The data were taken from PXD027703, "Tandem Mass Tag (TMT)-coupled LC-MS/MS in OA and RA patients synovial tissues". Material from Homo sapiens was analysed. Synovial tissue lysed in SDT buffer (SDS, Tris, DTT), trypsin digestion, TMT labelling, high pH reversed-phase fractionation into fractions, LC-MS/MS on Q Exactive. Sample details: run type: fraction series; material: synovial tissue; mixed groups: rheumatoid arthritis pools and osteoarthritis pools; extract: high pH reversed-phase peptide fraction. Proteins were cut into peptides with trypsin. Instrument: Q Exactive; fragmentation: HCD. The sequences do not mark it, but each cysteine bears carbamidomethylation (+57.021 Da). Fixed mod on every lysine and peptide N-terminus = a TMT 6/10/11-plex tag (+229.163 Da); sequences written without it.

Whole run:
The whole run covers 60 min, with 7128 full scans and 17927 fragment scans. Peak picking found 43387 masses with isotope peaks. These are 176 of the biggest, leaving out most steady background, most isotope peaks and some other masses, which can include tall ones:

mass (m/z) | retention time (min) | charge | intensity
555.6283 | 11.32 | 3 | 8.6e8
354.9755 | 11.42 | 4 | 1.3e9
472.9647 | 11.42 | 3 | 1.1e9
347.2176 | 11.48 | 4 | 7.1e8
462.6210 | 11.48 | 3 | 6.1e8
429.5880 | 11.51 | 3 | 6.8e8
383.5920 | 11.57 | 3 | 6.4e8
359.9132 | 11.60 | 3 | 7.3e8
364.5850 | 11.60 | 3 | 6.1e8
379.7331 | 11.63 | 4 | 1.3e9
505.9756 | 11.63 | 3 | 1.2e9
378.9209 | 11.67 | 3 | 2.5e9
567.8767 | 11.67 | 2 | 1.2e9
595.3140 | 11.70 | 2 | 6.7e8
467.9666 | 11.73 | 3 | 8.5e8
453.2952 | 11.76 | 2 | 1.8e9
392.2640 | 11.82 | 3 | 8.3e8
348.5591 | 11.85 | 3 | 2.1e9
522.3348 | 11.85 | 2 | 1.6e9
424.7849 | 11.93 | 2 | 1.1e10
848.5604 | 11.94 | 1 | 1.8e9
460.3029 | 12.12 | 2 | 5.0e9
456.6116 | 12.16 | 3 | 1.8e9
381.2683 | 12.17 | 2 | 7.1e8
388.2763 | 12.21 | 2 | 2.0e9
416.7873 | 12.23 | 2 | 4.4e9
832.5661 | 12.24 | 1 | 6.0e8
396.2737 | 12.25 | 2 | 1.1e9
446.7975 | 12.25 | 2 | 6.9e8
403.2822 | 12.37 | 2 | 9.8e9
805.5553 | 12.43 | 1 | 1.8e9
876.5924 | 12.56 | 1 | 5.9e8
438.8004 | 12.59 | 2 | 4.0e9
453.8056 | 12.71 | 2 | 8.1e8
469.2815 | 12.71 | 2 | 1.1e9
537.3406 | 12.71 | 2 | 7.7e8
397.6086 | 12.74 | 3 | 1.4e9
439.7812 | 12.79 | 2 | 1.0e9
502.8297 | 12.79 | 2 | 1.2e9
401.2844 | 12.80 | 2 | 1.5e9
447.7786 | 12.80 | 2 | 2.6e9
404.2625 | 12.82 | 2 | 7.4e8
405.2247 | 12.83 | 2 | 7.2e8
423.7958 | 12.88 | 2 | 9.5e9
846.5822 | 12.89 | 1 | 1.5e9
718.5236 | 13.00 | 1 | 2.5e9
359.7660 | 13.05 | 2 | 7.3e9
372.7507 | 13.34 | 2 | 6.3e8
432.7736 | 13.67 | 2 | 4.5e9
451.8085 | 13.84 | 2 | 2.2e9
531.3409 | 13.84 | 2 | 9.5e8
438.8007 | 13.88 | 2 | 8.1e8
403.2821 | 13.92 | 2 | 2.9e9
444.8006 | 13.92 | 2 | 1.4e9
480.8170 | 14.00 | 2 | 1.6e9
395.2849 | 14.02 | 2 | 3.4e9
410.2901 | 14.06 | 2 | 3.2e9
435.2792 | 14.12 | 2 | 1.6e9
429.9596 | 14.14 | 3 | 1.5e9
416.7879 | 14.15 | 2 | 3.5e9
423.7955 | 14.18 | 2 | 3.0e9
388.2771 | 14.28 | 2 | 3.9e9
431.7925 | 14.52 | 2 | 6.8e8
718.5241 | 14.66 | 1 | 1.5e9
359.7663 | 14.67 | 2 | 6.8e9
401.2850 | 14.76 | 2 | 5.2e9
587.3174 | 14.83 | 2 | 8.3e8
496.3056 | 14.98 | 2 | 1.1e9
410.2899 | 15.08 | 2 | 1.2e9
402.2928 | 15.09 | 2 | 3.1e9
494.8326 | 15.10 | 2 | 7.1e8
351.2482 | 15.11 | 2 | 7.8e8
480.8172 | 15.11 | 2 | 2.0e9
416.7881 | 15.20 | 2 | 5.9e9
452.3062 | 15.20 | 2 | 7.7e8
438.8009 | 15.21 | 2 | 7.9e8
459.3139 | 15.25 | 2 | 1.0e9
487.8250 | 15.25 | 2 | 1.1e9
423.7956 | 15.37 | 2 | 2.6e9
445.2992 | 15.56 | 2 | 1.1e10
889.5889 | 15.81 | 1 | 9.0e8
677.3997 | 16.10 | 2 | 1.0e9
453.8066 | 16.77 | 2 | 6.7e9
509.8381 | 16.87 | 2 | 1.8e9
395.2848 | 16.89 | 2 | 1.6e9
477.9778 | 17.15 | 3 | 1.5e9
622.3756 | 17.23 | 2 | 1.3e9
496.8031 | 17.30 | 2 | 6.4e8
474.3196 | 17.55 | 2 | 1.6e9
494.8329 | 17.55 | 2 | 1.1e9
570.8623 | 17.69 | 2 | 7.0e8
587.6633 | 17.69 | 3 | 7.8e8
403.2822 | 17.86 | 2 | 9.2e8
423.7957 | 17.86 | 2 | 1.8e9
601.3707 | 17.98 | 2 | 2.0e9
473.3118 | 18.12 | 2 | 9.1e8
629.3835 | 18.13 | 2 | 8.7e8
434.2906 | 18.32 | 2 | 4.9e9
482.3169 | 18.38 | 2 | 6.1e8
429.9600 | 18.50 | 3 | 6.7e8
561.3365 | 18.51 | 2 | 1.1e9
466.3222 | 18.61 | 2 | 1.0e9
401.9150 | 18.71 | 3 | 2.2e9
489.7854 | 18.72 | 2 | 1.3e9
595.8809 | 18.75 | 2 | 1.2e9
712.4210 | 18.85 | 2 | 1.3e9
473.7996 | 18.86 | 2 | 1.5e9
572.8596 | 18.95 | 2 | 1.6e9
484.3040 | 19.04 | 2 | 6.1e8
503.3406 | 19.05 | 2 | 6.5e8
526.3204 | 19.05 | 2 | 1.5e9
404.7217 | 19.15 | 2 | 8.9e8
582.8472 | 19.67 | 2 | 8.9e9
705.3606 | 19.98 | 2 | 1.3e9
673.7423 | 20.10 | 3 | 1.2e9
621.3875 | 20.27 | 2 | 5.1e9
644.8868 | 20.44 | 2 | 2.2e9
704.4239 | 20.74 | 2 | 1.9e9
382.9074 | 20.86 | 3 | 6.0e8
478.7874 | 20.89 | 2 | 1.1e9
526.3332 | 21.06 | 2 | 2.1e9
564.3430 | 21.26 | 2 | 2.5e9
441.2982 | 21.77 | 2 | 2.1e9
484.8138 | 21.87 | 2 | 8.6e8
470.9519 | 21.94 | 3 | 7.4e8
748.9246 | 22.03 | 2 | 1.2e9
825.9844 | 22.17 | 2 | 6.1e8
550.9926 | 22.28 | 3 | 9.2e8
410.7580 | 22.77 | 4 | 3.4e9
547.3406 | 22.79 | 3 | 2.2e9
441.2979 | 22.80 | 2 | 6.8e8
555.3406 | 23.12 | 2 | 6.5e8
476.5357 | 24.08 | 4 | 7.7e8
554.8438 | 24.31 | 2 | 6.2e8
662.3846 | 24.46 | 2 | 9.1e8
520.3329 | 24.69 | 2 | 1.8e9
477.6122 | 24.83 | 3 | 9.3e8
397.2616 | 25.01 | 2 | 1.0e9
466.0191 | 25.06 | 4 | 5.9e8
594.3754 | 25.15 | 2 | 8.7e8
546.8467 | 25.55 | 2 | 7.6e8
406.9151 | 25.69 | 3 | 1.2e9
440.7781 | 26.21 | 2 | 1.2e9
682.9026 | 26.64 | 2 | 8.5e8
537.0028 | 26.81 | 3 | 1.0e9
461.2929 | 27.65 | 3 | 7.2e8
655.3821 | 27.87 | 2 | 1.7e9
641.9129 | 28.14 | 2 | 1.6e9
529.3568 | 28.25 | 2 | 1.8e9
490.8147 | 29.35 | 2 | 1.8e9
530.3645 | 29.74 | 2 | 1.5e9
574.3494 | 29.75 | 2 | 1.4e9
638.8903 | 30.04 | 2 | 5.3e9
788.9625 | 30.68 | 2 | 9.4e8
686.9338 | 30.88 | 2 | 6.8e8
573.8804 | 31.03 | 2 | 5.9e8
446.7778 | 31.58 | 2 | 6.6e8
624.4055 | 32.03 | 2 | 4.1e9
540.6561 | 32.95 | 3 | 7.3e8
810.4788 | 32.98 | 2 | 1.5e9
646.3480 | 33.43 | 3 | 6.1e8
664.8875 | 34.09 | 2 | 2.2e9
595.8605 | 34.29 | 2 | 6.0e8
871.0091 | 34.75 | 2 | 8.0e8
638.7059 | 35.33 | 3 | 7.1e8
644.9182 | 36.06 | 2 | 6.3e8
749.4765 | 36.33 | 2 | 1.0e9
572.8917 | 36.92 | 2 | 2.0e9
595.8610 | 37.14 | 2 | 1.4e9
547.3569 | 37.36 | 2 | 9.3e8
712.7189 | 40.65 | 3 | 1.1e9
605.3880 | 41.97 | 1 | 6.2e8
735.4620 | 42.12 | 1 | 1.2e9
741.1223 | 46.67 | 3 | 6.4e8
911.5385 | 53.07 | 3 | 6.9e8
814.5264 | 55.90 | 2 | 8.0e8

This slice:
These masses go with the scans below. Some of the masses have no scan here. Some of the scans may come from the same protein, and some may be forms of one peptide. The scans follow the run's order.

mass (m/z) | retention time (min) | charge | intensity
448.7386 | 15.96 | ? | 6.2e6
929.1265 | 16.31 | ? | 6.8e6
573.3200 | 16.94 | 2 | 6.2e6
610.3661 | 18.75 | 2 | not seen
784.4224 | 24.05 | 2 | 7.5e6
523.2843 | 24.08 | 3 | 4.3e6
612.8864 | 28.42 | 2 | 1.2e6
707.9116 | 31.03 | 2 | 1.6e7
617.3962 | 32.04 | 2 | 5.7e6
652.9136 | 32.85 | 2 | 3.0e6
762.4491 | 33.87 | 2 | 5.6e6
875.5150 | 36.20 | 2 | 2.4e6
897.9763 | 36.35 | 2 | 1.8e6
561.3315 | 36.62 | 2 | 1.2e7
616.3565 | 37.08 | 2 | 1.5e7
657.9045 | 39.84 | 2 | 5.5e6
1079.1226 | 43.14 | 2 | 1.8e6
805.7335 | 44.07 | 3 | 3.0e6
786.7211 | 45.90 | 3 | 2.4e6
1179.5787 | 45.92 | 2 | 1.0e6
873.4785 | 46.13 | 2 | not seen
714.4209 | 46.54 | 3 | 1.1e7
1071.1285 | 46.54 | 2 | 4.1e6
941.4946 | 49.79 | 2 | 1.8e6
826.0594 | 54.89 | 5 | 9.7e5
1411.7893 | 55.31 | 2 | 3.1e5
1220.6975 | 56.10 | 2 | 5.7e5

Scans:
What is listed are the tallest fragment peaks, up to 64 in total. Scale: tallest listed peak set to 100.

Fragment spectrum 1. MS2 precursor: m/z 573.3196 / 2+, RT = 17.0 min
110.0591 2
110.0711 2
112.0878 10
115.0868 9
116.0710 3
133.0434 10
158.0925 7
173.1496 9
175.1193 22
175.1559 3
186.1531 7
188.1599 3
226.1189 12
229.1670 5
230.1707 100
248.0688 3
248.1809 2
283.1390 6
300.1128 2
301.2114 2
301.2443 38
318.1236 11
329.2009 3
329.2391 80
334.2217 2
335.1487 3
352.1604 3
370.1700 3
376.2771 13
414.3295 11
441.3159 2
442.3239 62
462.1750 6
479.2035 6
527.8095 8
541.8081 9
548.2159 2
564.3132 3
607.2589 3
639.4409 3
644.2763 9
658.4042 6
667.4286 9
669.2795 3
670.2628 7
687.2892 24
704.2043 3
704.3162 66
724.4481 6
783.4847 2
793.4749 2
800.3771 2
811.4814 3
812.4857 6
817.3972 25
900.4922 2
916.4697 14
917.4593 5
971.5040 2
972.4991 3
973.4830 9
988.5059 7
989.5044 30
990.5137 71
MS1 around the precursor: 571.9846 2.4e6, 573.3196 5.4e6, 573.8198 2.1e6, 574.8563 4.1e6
Marked peaks:
175.1193  y1
335.1487  y2
479.2035  y4
607.2589  y5
704.3162  y6
817.3972  y7
329.2391  b1
442.3239  b2
667.4286  b4
724.4481  b5
811.4814  b6
971.5040  b7
158.0925  y1-NH3
318.1236  y2-NH3
462.1750  y4-NH3
687.2892  y6-NH3
800.3771  y7-NH3
793.4749  b6-H2O
301.2443  a1
414.3295  a2
639.4409  a4
564.3132  parent-H2O++
226.1189  int(PQ)
248.0688  int(SC)
283.1390  int(PQG)
370.1700  int(PQGS)
112.0878  imm. R-NH3
133.0434  imm. C(cam)
230.1707  tag ion
Peptide call: VIPQGSCR (prob. 99%)
From: Cartilage intermediate layer protein 1 (CILP, O75339)

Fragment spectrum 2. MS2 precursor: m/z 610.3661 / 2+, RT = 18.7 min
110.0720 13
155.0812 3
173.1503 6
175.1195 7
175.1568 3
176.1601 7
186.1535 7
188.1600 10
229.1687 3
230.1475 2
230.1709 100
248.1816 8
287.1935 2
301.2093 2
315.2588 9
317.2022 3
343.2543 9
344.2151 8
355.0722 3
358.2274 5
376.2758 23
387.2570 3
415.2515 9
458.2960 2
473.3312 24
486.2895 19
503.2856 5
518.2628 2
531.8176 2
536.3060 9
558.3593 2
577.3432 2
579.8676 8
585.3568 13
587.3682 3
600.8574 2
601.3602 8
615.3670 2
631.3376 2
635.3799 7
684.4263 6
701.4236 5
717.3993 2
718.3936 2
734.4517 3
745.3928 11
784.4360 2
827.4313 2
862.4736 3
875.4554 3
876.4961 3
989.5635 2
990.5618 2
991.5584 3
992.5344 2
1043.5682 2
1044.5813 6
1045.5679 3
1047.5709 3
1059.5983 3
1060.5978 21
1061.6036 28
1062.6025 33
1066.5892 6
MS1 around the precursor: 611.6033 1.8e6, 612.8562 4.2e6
Marked peaks:
376.2758  y1
536.3060  y2
635.3799  y3
734.4517  y4
344.2151  b1
415.2515  b2
486.2895  b3
585.3568  b4
684.4263  b5
827.4313  b6-NH3
387.2570  a2
458.2960  a3
601.3602  parent-H2O++
230.1709  tag ion
Peptide call: NAAVVCK (prob. 99%)
From: Scavenger receptor cysteine-rich type 1 protein M160 (CD163L1, Q9NR16)

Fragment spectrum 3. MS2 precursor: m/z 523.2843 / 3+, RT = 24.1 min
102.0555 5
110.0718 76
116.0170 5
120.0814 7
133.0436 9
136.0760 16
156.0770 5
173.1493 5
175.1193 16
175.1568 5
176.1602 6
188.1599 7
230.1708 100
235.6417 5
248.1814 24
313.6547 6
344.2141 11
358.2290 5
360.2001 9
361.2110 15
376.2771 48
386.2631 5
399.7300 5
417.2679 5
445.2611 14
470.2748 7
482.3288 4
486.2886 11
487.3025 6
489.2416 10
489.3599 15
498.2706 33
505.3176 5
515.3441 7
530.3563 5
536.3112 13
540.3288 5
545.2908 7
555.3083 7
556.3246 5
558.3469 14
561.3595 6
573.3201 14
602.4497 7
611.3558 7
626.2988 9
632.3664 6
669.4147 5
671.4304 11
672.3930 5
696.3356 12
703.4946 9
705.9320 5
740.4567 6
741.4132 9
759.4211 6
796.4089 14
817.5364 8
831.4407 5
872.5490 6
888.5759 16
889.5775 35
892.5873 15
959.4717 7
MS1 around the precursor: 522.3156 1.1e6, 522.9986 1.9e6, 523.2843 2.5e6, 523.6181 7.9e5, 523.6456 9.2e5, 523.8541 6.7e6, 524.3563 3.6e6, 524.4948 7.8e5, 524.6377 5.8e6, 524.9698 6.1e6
Marked peaks:
376.2771  y1
536.3112  y2
696.3356  y3
498.2706  y6++
358.2290  b2
486.2886  b3
573.3201  b4
672.3930  b5
759.4211  b6
555.3083  b4-H2O
741.4132  b6-H2O
133.0436  imm. C(cam)
230.1708  tag ion
Peptide call: AGQSVSLCCK (prob. 99%)
From: Cartilage intermediate layer protein 1 (CILP, O75339)
Likely interfering peptide: MHLYGLHEGQR, charge 3, m/z 523.95; its peaks: y1 175.1193, y3 360.2001, y4 489.2416, b3 611.3558, y5 626.2988, y7 796.4089, b5 831.4407, y8 959.4717

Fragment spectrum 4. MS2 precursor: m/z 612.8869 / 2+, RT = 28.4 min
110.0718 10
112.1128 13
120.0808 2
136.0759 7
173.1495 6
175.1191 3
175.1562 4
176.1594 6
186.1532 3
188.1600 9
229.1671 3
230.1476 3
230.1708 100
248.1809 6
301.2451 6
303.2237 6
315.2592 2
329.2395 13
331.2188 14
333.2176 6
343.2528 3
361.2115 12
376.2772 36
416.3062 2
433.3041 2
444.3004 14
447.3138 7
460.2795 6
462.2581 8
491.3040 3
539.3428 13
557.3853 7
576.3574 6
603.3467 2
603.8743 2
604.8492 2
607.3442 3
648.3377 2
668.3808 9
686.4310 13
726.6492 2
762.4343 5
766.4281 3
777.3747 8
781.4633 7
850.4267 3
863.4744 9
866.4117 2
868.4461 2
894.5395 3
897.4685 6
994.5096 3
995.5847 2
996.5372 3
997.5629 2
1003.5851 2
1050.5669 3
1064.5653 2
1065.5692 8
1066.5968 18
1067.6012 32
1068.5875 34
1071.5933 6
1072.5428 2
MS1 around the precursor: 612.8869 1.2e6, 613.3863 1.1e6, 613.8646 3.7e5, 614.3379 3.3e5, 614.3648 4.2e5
Marked peaks: nothing assigned
Peptide call: unassigned

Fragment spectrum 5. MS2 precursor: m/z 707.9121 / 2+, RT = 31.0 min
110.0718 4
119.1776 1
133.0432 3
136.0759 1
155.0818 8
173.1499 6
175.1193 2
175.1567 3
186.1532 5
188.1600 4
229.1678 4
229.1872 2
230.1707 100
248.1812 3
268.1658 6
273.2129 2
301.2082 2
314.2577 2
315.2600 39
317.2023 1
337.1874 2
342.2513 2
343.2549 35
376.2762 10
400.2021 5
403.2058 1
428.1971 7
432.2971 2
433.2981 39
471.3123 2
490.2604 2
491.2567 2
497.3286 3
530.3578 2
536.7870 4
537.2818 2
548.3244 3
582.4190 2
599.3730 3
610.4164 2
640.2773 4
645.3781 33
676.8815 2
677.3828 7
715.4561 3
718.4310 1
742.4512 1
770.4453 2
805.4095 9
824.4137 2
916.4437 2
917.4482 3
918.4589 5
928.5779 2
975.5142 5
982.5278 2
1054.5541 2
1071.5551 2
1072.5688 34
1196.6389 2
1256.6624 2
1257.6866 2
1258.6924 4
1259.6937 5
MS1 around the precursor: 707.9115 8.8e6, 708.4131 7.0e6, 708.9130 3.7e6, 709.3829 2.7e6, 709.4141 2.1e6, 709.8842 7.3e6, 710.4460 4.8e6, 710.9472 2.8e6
Marked peaks:
376.2762  y1
433.2981  y2
548.3244  y3
645.3781  y4
805.4095  y5
403.2058  y5++
975.5142  y7
1072.5688  y8
536.7870  y8++
343.2549  b1
497.3286  b3
610.4164  b4
770.4453  b5
982.5278  b7
1054.5541  y8-H2O
315.2600  a1
582.4190  a4
742.4512  a5
155.0818  int(PG)
268.1658  int(PGL)
428.1971  int(PGLC)
640.2773  int(PGLCPD)
133.0432  imm. C(cam)
230.1707  tag ion
Peptide call: IPGLCPDGK (prob. 99%)
From: Cartilage intermediate layer protein 1 (CILP, O75339)

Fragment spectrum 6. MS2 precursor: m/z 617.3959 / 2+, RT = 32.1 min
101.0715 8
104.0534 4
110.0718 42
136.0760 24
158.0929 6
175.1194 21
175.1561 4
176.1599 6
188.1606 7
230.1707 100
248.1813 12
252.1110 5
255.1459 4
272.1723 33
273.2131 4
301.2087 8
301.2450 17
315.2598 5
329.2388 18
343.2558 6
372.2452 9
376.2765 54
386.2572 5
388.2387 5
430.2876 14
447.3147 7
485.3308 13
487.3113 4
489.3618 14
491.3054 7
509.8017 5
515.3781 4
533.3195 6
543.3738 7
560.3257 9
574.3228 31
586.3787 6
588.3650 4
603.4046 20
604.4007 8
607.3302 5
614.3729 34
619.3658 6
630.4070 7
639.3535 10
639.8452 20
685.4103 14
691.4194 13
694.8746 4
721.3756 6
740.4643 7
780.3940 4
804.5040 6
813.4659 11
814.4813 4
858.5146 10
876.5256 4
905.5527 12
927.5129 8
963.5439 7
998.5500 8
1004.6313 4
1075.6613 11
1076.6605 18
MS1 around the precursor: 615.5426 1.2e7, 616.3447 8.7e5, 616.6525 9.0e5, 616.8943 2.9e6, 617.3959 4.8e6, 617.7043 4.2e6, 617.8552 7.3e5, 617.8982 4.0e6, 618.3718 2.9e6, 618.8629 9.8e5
Marked peaks:
376.2765  y1
491.3054  y2
691.4194  y4
804.5040  y5
905.5527  y6
329.2388  b1
430.2876  b2
543.3738  b3
858.5146  b6
301.2450  a1
515.3781  a3
230.1707  tag ion
Peptide call: VTLTVDK (prob. 95%)
Likely interfering peptide: AALEAQNALHNIK, charge 3, m/z 617.70; its peaks: b2 372.2452, b3 485.3308, y2 489.3618, y3 603.4046, b4 614.3729, b5 685.4103, y4 740.4643, b6 813.4659, b7 927.5129, b8 998.5500

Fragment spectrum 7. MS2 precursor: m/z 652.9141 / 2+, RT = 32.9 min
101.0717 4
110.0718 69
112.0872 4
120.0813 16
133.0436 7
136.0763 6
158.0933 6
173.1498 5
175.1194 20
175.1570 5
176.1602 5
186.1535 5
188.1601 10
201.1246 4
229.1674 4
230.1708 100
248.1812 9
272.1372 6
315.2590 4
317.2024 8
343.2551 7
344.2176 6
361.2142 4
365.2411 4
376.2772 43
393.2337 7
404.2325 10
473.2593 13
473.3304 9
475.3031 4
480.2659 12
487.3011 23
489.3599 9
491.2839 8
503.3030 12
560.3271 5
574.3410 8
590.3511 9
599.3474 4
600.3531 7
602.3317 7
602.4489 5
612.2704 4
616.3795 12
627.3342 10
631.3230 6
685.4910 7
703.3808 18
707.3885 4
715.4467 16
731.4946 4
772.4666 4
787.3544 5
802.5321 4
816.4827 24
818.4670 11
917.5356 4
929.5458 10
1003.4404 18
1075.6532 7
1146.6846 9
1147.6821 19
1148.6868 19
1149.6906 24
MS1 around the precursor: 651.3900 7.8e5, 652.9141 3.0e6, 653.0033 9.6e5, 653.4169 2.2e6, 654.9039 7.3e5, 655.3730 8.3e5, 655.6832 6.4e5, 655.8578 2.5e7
Marked peaks:
376.2772  y1
489.3599  y2
602.4489  y3
731.4946  y4
802.5321  y5
317.2024  b1
404.2325  b2
503.3030  b3
574.3410  b4
703.3808  b5
816.4827  b6
929.5458  b7
475.3031  a3
230.1708  tag ion
Peptide call: SSVAEILK (prob. 99%)
From: Chemerin-like receptor 2 (CMKLR2, P46091)

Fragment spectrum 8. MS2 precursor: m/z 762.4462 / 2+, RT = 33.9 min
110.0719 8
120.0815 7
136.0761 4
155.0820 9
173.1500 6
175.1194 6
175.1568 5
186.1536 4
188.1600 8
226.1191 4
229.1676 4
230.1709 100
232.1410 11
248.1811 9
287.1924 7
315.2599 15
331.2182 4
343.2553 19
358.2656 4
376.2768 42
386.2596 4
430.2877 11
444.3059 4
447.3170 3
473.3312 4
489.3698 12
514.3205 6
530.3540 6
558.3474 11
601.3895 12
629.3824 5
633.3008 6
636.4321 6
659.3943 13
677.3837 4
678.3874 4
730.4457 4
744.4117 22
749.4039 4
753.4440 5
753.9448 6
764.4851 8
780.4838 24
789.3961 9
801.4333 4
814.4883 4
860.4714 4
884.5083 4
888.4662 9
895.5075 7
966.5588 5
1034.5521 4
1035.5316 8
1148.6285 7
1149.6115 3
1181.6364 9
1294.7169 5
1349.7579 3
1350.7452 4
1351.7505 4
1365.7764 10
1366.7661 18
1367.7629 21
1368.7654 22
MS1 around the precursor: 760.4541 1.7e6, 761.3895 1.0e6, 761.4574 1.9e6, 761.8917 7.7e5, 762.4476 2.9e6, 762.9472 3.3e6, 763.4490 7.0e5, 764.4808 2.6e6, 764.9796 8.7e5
Marked peaks:
376.2768  y1
636.4321  y3
780.4838  y5
895.5075  y6
1181.6364  y9
343.2553  b1
430.2877  b2
558.3474  b3
629.3824  b4
744.4117  b5
801.4333  b6
888.4662  b7
1035.5316  b8
1148.6285  b9
358.2656  y1-H2O
315.2599  a1
530.3540  a3
601.3895  a4
860.4714  a7
753.4440  parent-H2O++
120.0815  imm. F
230.1709  tag ion
753.9448  parent-H2O++ 13C
Peptide call: LSQADGSFLK (prob. 99%)
From: Utrophin (UTRN, P46939)

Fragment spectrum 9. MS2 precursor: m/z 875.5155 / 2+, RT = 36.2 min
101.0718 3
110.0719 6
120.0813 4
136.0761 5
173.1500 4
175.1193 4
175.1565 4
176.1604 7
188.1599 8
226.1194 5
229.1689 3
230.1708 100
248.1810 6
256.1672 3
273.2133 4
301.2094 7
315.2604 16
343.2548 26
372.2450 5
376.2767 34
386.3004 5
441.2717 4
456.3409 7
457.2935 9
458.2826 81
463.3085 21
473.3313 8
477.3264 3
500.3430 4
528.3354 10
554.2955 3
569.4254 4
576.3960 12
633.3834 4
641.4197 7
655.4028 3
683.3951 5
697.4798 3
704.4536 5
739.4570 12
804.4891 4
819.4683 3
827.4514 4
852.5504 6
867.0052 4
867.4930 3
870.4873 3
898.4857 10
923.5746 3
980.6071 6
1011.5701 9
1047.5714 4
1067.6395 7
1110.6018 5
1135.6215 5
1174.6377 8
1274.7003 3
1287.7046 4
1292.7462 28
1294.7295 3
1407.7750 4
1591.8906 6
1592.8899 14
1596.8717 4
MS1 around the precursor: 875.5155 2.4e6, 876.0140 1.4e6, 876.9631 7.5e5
Marked peaks:
376.2767  y1
463.3085  y2
576.3960  y3
739.4570  y4
852.5504  y5
923.5746  y6
980.6071  y7
1067.6395  y8
1292.7462  y10
1407.7750  y11
343.2548  b1
458.2826  b2
683.3951  b4
827.4514  b6
898.4857  b7
1011.5701  b8
1174.6377  b9
1287.7046  b10
315.2604  a1
655.4028  a4
870.4873  a7
867.0052  parent-NH3++
226.1194  int(PQ)
554.2955  int(PQSGAL)
101.0718  imm. Q
136.0761  imm. Y
230.1708  tag ion
Peptide call: LDPQSGALYISK (prob. 99%)
From: CD48 antigen (CD48, P09326)

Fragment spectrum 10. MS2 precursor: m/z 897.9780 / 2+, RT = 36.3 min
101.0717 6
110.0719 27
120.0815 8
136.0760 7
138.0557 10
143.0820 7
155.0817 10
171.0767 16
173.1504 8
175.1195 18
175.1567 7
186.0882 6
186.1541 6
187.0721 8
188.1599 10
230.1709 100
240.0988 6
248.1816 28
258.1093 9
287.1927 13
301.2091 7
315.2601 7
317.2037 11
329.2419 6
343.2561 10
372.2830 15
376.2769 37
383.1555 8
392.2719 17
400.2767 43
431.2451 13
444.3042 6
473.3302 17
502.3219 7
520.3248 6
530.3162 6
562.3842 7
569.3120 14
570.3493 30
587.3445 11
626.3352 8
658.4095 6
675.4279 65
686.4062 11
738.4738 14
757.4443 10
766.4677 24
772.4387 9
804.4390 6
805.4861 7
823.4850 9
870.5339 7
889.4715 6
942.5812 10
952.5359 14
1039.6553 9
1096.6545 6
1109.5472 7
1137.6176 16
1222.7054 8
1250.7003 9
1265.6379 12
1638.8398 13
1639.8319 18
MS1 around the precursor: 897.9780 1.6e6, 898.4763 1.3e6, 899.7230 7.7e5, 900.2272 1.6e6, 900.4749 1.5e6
Marked peaks:
175.1195  y1
1109.5472  y9
1265.6379  y11
317.2037  b1
431.2451  b2
530.3162  b3
686.4062  b5
757.4443  b6
870.5339  b7
502.3219  a3
658.4095  a5
889.4715  parent-NH3++
120.0815  imm. F
230.1709  tag ion
Peptide call: SNVGVALTFNCVER (prob. 90%)
From: Cartilage intermediate layer protein 1 (CILP, O75339)

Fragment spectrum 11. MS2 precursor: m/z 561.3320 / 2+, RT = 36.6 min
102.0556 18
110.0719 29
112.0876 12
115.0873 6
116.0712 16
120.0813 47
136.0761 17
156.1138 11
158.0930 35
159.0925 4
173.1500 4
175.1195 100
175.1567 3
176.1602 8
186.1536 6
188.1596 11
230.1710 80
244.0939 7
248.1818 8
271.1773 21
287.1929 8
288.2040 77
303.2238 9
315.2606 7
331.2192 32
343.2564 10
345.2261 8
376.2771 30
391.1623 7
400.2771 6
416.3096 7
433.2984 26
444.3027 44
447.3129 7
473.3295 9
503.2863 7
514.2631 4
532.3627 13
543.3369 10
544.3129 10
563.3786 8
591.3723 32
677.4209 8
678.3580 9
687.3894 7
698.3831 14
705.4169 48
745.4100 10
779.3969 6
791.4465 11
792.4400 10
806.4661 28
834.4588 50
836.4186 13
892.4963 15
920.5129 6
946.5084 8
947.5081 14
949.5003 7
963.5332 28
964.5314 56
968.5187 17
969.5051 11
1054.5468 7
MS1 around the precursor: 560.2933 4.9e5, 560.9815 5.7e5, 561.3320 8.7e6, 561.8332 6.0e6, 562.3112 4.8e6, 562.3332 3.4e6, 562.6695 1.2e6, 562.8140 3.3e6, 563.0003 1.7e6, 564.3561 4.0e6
Marked peaks:
175.1195  y1
288.2040  y2
678.3580  y5
791.4465  y6
331.2192  b1
444.3027  b2
591.3723  b3
705.4169  b4
834.4588  b5
158.0930  y1-NH3
271.1773  y2-NH3
514.2631  y4-NH3
303.2238  a1
416.3096  a2
563.3786  a3
677.4209  a4
806.4661  a5
244.0939  int(NE)
391.1623  int(FNE)
102.0556  imm. E
112.0876  imm. R-NH3
120.0813  imm. F
230.1710  tag ion
Peptide call: TLFNELR (prob. 99%)
From: Transmembrane protein 33 (TMEM33, P57088)

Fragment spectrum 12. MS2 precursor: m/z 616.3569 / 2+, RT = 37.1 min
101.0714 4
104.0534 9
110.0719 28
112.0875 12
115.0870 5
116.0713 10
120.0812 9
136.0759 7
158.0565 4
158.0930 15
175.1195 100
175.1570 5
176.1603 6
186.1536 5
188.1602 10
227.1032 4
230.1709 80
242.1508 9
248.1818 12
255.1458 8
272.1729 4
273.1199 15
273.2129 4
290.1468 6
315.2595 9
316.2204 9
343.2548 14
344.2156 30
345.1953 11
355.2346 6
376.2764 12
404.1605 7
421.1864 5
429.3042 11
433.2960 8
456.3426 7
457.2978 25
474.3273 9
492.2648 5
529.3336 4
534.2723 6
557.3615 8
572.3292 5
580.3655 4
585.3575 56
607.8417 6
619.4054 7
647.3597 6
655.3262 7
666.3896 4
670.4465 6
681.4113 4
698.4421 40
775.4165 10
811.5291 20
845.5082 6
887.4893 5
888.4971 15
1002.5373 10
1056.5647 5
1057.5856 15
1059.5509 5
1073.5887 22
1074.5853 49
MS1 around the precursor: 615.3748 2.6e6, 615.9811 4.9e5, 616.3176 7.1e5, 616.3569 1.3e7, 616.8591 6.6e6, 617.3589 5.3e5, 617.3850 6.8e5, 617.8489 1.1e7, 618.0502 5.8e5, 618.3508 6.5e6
Marked peaks:
175.1195  y1
290.1468  y2
421.1864  y3
534.2723  y4
647.3597  y5
775.4165  y6
888.4971  y7
344.2156  b1
457.2978  b2
585.3575  b3
698.4421  b4
811.5291  b5
1057.5856  b7
158.0930  y1-NH3
273.1199  y2-NH3
404.1605  y3-NH3
681.4113  b4-NH3
316.2204  a1
429.3042  a2
557.3615  a3
670.4465  a4
607.8417  parent-NH3++
242.1508  int(LQ)
355.2346  int(LQL)
101.0714  imm. Q
104.0534  imm. M
112.0875  imm. R-NH3
230.1709  tag ion
Peptide call: NLQLLMDR (prob. 99%)
From: Eukaryotic translation initiation factor 3 subunit H (EIF3H, O15372)

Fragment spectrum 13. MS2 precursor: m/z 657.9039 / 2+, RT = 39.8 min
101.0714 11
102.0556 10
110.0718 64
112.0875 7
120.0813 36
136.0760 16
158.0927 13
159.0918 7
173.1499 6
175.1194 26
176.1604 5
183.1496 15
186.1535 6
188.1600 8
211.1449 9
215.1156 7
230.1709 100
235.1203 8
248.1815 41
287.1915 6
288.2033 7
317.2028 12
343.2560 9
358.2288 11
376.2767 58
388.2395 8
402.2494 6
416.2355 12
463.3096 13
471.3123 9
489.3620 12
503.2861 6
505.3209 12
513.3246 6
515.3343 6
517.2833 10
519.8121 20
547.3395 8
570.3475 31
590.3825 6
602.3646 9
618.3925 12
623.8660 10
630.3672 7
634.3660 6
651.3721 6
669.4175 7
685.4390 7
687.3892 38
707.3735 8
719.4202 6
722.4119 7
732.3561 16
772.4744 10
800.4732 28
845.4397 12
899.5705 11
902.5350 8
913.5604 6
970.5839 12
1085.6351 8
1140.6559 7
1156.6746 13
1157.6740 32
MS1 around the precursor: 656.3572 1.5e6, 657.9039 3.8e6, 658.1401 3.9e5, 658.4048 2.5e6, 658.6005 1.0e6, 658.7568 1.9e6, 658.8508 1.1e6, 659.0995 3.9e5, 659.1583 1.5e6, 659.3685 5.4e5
Marked peaks:
175.1194  y1
402.2494  y4
515.3343  y5
685.4390  y7
899.5705  y9
287.1915  b1
416.2355  b2
517.2833  b3
630.3672  b4
687.3892  b5
800.4732  b6
913.5604  b7
970.5839  b8
158.0927  y1-NH3
215.1156  y2-NH3
388.2395  a2
772.4744  a6
102.0556  imm. E
112.0875  imm. R-NH3
230.1709  tag ion
Peptide call: GETLGIIGLGR (prob. 99%)
From: C-terminal-binding protein 1 (CTBP1, Q13363)

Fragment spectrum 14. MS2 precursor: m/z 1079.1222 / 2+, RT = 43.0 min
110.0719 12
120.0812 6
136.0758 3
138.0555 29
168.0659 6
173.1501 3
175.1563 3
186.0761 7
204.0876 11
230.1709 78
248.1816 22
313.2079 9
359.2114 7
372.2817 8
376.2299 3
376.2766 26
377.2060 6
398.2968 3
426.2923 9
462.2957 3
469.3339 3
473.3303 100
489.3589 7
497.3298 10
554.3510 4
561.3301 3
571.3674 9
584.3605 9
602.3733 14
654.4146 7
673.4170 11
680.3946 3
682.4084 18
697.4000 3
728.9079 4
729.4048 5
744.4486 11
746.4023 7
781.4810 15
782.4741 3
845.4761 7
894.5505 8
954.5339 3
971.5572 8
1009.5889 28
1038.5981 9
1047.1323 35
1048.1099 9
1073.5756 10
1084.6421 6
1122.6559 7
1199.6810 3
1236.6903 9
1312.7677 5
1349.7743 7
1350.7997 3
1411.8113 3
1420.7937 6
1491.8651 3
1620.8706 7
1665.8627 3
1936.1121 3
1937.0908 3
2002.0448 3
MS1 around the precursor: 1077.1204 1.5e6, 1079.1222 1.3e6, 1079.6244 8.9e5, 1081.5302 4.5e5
Marked peaks:
376.2766  y1
473.3303  y2
602.3733  y3
673.4170  y4
744.4486  y5
971.5572  y7
1084.6421  y8
1199.6810  y9
1312.7677  y10
1411.8113  y11
377.2060  b1
561.3301  b3
746.4023  b5
845.4761  b6
1073.5756  b8
584.3605  y3-H2O
954.5339  y7-NH3
426.2923  b2-CH4SO
497.3298  b3-CH4SO
554.3510  b4-CH4SO
682.4084  b5-CH4SO
781.4810  b6-CH4SO
1009.5889  b8-CH4SO
1491.8651  b13-CH4SO
462.2957  a2
230.1709  tag ion
Peptide call: M[+15.9949]IAGQVLDINLAAEPK (prob. 99%)
From: Heterogeneous nuclear ribonucleoproteins C1/C2 (HNRNPC, P07910)

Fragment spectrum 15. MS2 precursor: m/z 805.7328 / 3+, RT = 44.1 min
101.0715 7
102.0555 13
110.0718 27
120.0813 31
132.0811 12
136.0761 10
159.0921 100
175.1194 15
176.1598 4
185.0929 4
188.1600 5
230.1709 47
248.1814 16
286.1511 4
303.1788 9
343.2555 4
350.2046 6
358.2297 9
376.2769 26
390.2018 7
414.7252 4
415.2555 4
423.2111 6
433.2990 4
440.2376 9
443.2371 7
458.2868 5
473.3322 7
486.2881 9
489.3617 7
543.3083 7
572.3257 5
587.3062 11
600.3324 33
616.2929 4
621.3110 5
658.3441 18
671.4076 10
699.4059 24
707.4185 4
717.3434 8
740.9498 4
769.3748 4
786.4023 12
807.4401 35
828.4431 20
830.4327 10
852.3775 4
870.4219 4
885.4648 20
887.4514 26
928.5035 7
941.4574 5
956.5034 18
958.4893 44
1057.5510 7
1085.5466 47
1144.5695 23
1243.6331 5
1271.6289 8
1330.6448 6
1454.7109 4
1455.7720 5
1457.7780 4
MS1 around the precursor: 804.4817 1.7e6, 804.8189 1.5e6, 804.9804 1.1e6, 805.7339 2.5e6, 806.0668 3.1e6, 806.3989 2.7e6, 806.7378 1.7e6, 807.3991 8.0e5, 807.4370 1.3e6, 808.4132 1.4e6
Marked peaks:
175.1194  y1
303.1788  y2
440.2376  y3
587.3062  y4
658.3441  y5
786.4023  y6
887.4514  y7
958.4893  y8
1144.5695  y9
1330.6448  y10
358.2297  b1
415.2555  b2
486.2881  b3
543.3083  b4
600.3324  b5
699.4059  b6
828.4431  b7
885.4648  b8
956.5034  b9
1085.5466  b10
1271.6289  b11
286.1511  y2-NH3
423.2111  y3-NH3
769.3748  y6-NH3
870.4219  y7-NH3
941.4574  y8-NH3
671.4076  a6
928.5035  a9
1057.5510  a10
1243.6331  a11
101.0715  imm. Q
102.0555  imm. E
110.0718  imm. H
120.0813  imm. F
159.0921  imm. W
230.1709  tag ion
Peptide call: QGAGGVEGAEWWATQAFHQR (prob. 99%)
From: Chondroitin sulfate proteoglycan 4 (CSPG4, Q6UVK1)

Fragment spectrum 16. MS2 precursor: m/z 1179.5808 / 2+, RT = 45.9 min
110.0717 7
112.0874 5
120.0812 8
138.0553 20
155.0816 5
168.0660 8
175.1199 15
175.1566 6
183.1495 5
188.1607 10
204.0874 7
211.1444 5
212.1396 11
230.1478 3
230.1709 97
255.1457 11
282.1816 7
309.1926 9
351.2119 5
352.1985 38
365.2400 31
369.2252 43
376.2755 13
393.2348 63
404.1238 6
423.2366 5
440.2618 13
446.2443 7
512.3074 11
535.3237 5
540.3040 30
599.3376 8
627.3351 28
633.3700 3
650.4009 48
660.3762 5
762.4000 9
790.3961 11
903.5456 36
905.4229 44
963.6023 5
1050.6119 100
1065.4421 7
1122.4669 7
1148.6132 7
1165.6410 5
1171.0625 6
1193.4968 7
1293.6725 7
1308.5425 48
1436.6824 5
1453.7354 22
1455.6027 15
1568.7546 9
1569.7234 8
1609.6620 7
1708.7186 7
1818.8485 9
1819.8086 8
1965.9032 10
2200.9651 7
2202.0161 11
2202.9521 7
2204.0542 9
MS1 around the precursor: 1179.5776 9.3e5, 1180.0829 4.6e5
Marked peaks:
175.1199  y1
369.2252  y3
440.2618  y4
650.4009  y6
903.5456  y9
1050.6119  y10
1165.6410  y11
1293.6725  y13
1453.7354  y14
1568.7546  y15
1818.8485  y17
1965.9032  y18
393.2348  b1
540.3040  b2
627.3351  b3
790.3961  b4
905.4229  b5
1065.4421  b6
1122.4669  b7
1193.4968  b8
1308.5425  b9
1455.6027  b10
1609.6620  b12
255.1457  y2-NH3
351.2119  y3-H2O
352.1985  y3-NH3
423.2366  y4-NH3
633.3700  y6-NH3
1148.6132  y11-NH3
1436.6824  y14-NH3
365.2400  a1
512.3074  a2
599.3376  a3
762.4000  a4
1171.0625  parent-NH3++
155.0816  int(PG)
183.1495  int(PL-CO)
211.1444  int(PL)
282.1816  int(PLA)
404.1238  int(DCGA)
535.3237  int(PGVPLA)
112.0874  imm. R-NH3
120.0812  imm. F
230.1709  tag ion
Peptide call: YFSYDCGADFPGVPLAPPR (prob. 99%)
From: Laminin subunit beta-2 (LAMB2, P55268)

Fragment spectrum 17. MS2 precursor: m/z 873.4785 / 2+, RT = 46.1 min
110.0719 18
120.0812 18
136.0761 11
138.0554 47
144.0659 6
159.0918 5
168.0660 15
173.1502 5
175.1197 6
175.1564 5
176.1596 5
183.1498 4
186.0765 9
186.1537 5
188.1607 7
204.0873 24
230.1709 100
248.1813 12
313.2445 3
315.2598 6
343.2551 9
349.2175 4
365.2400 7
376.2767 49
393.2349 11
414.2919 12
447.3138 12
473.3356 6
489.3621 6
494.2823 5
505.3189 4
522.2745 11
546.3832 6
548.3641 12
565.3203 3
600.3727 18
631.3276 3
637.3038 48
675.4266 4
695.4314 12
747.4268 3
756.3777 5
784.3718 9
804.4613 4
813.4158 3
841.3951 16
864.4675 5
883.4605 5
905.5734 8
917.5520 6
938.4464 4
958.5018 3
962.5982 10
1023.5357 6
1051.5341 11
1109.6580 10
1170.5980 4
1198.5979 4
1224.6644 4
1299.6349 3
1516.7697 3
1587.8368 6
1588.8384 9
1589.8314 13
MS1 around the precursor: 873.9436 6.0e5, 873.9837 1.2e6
Marked peaks:
376.2767  y1
447.3138  y2
548.3641  y3
695.4314  y4
905.5734  y6
962.5982  y7
1109.6580  y8
393.2349  b1
522.2745  b2
637.3038  b3
784.3718  b4
841.3951  b5
938.4464  b6
1051.5341  b7
1198.5979  b8
1299.6349  b9
365.2400  a1
494.2823  a2
756.3777  a4
1023.5357  a7
1170.5980  a8
864.4675  parent-H2O++
120.0812  imm. F
136.0761  imm. Y
230.1709  tag ion
Peptide call: YEDFGPLFTAK (prob. 99%)
From: Plasma alpha-L-fucosidase (FUCA2, Q9BTY2)

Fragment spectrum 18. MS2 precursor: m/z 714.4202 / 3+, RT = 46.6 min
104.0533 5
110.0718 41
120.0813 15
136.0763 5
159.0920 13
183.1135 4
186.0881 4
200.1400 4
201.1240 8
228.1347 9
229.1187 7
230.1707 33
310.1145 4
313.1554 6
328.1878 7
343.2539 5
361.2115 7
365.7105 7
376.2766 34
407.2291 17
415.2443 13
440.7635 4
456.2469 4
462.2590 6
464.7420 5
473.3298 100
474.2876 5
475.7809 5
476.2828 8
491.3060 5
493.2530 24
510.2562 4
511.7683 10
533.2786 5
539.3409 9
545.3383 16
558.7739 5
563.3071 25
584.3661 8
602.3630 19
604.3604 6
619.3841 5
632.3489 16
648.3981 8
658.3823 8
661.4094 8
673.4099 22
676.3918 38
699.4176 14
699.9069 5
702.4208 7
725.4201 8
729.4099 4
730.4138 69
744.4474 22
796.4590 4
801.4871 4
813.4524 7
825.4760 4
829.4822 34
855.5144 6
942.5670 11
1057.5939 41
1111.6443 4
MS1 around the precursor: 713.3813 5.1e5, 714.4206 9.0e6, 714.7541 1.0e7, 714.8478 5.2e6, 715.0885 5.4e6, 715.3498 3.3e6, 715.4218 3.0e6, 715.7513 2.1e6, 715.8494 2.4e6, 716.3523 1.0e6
Against scan 14, this peptide measures about 15.99 Da lighter. Shared peaks include that scan's y1, y2, y4 and y5. Moved by the same mass: that scan's b1 to 361.2115, b3 to 545.3383, b5 to 730.4138, b6 to 829.4822, b8 to 1057.5939.
Marked peaks:
376.2766  y1
473.3298  y2
673.4099  y4
744.4474  y5
361.2115  b1
545.3383  b3
730.4138  b5
829.4822  b6
942.5670  b7
1057.5939  b8
584.3661  y3-H2O
825.4760  y14-H2O++
702.4208  a5
801.4871  a6
186.0881  int(GQ)
200.1400  int(QV-CO)
201.1240  int(LD-CO)
228.1347  int(QV)
229.1187  int(LD)
328.1878  int(VLD)
456.2469  int(QVLD)
104.0533  imm. M
230.1707  tag ion
Peptide call: MIAGQVLDINLAAEPK (prob. 99%)
From: Heterogeneous nuclear ribonucleoproteins C1/C2 (HNRNPC, P07910)

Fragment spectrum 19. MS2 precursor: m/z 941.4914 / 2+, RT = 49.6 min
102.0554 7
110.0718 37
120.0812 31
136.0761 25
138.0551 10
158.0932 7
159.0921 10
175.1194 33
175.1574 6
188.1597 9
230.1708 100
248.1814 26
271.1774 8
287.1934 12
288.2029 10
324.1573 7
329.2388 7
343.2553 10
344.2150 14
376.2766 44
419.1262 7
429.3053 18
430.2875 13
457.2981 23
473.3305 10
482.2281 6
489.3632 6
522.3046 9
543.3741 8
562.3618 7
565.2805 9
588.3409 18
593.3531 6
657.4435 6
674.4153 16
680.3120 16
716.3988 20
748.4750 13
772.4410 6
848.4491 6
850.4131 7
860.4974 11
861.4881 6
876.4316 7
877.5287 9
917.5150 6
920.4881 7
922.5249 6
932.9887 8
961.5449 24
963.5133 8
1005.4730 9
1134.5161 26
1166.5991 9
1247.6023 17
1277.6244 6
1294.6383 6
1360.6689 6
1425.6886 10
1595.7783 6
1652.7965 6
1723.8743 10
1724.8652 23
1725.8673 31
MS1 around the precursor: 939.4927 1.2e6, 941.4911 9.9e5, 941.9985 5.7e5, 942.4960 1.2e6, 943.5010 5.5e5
Marked peaks:
175.1194  y1
288.2029  y2
522.3046  y4
748.4750  y6
1166.5991  y9
1294.6383  y10
1425.6886  y11
1595.7783  y13
287.1934  b1
344.2150  b2
457.2981  b3
588.3409  b4
716.3988  b5
876.4316  b6
1005.4730  b7
1134.5161  b8
1247.6023  b9
1360.6689  b10
158.0932  y1-NH3
271.1774  y2-NH3
860.4974  y7-NH3
1277.6244  y10-NH3
429.3053  a3
932.9887  parent-NH3++
419.1262  int(CEE)
102.0554  imm. E
136.0761  imm. Y
230.1708  tag ion
Peptide call: GGLMQCEELIAYLR (prob. 99%)
From: Integrin alpha-V (ITGAV, P06756)

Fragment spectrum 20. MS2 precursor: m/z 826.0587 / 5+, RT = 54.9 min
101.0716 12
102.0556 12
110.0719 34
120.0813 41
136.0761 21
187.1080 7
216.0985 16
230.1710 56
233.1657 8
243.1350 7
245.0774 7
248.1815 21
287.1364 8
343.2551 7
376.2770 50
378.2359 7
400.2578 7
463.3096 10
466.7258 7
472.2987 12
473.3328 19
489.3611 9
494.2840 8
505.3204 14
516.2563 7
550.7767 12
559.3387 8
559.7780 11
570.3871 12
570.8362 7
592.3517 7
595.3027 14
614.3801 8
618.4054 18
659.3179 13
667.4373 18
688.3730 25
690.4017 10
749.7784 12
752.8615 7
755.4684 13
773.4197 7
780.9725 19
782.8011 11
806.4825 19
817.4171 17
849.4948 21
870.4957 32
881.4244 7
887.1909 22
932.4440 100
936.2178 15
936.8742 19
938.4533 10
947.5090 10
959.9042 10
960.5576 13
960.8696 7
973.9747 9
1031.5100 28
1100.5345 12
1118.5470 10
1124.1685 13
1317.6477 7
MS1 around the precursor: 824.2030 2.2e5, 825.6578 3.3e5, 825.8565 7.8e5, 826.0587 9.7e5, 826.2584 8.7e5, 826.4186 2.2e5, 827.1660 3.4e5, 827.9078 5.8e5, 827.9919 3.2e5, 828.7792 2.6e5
Marked peaks:
376.2770  y1
463.3096  y2
870.4957  y5
614.3801  y6++
780.9725  y9++
1124.1685  y13++
749.7784  y13+++
782.8011  y14+++
806.4825  y15+++
849.4948  y16+++
887.1909  y17+++
936.2178  y18+++
343.2551  b1
472.2987  b2
688.3730  b4
817.4171  b5
932.4440  b6
1031.5100  b7
1118.5470  b8
1317.6477  b10
1100.5345  b8-H2O
187.1080  int(VS)
216.0985  int(SQ)
243.1350  int(LE)
245.0774  int(ED)
287.1364  int(SQA)
101.0716  imm. Q
102.0556  imm. E
110.0719  imm. H
120.0813  imm. F
136.0761  imm. Y
230.1710  tag ion
Peptide call: LESEEDVSQAFLEAVAEEKPHVKPYFSK via the M+3 peak (prob. 99%)
From: Myosin light chain kinase, smooth muscle (MYLK, Q15746)

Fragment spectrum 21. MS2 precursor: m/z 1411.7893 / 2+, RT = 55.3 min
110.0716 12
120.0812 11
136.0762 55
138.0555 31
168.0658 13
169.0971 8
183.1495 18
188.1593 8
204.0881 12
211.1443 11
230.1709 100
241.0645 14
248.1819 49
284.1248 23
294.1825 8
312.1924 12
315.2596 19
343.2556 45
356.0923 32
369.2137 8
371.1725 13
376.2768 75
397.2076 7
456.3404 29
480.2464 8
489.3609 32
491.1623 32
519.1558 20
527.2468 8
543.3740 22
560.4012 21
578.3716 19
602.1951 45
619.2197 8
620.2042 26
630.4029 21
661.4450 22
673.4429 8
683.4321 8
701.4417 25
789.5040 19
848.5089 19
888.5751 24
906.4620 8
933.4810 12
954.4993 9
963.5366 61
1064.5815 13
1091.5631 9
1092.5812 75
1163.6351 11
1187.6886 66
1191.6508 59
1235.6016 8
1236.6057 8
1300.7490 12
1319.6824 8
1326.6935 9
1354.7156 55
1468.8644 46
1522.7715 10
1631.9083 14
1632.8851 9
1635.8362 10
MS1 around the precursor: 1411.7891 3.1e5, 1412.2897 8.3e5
Marked peaks:
376.2768  y1
489.3609  y2
560.4012  y3
661.4450  y4
789.5040  y5
888.5751  y6
1187.6886  y9
1468.8644  y12
1631.9083  y13
343.2556  b1
456.3404  b2
543.3740  b3
630.4029  b4
701.4417  b5
848.5089  b6
963.5366  b7
1092.5812  b8
1191.6508  b9
1354.7156  b10
683.4321  b5-H2O
315.2596  a1
673.4429  a5
1064.5815  a8
169.0971  int(PA)
183.1495  int(LP-CO)
211.1443  int(LP)
369.2137  int(ALPS)
527.2468  int(PSDVQ)
120.0812  imm. F
136.0762  imm. Y
230.1709  tag ion
Peptide call: LLSSAFDEVYPALPSDVQTAIK (prob. 99%)
From: Importin-5 (IPO5, O00410)

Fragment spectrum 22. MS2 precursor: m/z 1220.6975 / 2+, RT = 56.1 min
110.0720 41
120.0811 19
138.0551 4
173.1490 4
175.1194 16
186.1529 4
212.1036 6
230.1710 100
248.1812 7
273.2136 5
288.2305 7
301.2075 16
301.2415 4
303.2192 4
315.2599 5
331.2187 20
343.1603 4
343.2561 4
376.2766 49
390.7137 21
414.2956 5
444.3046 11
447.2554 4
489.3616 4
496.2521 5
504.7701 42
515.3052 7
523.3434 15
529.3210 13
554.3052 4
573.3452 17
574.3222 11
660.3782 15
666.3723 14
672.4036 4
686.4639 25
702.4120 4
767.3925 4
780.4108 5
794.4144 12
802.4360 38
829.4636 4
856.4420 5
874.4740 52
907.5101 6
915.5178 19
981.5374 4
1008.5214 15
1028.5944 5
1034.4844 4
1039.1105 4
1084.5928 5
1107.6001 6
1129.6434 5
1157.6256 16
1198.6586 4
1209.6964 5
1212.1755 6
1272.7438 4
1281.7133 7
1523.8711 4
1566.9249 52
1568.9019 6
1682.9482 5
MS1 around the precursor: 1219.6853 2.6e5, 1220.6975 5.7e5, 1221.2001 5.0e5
Marked peaks:
175.1194  y1
686.4639  y6
1566.9249  y15
331.2187  b1
444.3046  b2
573.3452  b3
660.3782  b4
874.4740  b6
1198.6586  b10
1212.1755  parent-NH3++
230.1710  tag ion
Peptide call: TLESVDPLGGLNTIDILTAIR (prob. 90%)
From: Dynamin-1-like protein (DNM1L, O00429)

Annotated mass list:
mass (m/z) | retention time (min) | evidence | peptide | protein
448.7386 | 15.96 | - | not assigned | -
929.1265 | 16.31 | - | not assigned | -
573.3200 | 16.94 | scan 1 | VIPQGSCR | CILP
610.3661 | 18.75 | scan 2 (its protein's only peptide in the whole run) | NAAVVCK | CD163L1 (rests on one peptide)
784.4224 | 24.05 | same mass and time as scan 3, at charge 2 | AGQSVSLCCK | CILP
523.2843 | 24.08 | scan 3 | AGQSVSLCCK | CILP
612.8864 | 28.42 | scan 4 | not assigned | -
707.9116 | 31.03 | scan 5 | IPGLCPDGK | CILP
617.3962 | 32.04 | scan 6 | VTLTVDK | -
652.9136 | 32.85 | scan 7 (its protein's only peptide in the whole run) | SSVAEILK | CMKLR2 (rests on one peptide)
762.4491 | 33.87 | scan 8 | LSQADGSFLK | UTRN
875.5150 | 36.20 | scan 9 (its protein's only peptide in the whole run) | LDPQSGALYISK | CD48 (rests on one peptide)
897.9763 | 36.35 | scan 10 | SNVGVALTFNCVER | CILP
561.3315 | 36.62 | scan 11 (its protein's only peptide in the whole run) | TLFNELR | TMEM33 (rests on one peptide)
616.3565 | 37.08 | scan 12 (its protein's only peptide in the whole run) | NLQLLMDR | EIF3H (rests on one peptide)
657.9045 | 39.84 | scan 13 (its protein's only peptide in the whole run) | GETLGIIGLGR | CTBP1 (rests on one peptide)
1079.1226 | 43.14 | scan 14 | M[+15.9949]IAGQVLDINLAAEPK | HNRNPC
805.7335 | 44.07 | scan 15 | QGAGGVEGAEWWATQAFHQR | CSPG4
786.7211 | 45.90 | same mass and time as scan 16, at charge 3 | YFSYDCGADFPGVPLAPPR | LAMB2
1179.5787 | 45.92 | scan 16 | YFSYDCGADFPGVPLAPPR | LAMB2
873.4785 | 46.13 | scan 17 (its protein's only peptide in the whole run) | YEDFGPLFTAK | FUCA2 (rests on one peptide)
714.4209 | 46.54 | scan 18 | MIAGQVLDINLAAEPK | HNRNPC
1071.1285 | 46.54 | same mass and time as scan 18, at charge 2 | MIAGQVLDINLAAEPK | HNRNPC
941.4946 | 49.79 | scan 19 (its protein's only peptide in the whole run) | GGLMQCEELIAYLR | ITGAV (rests on one peptide)
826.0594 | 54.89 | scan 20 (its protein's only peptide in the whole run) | LESEEDVSQAFLEAVAEEKPHVKPYFSK via the M+3 peak | MYLK (rests on one peptide)
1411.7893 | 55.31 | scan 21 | LLSSAFDEVYPALPSDVQTAIK | IPO5
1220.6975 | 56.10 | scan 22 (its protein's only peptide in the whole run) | TLESVDPLGGLNTIDILTAIR | DNM1L (rests on one peptide)

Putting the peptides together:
- Scans 1, 3, 5 and 10: 4 peptides of Cartilage intermediate layer protein 1 (CILP, O75339). These scans cover residues 264-272, 322-331, 1027-1034 and 1109-1122 of its 1184 residues.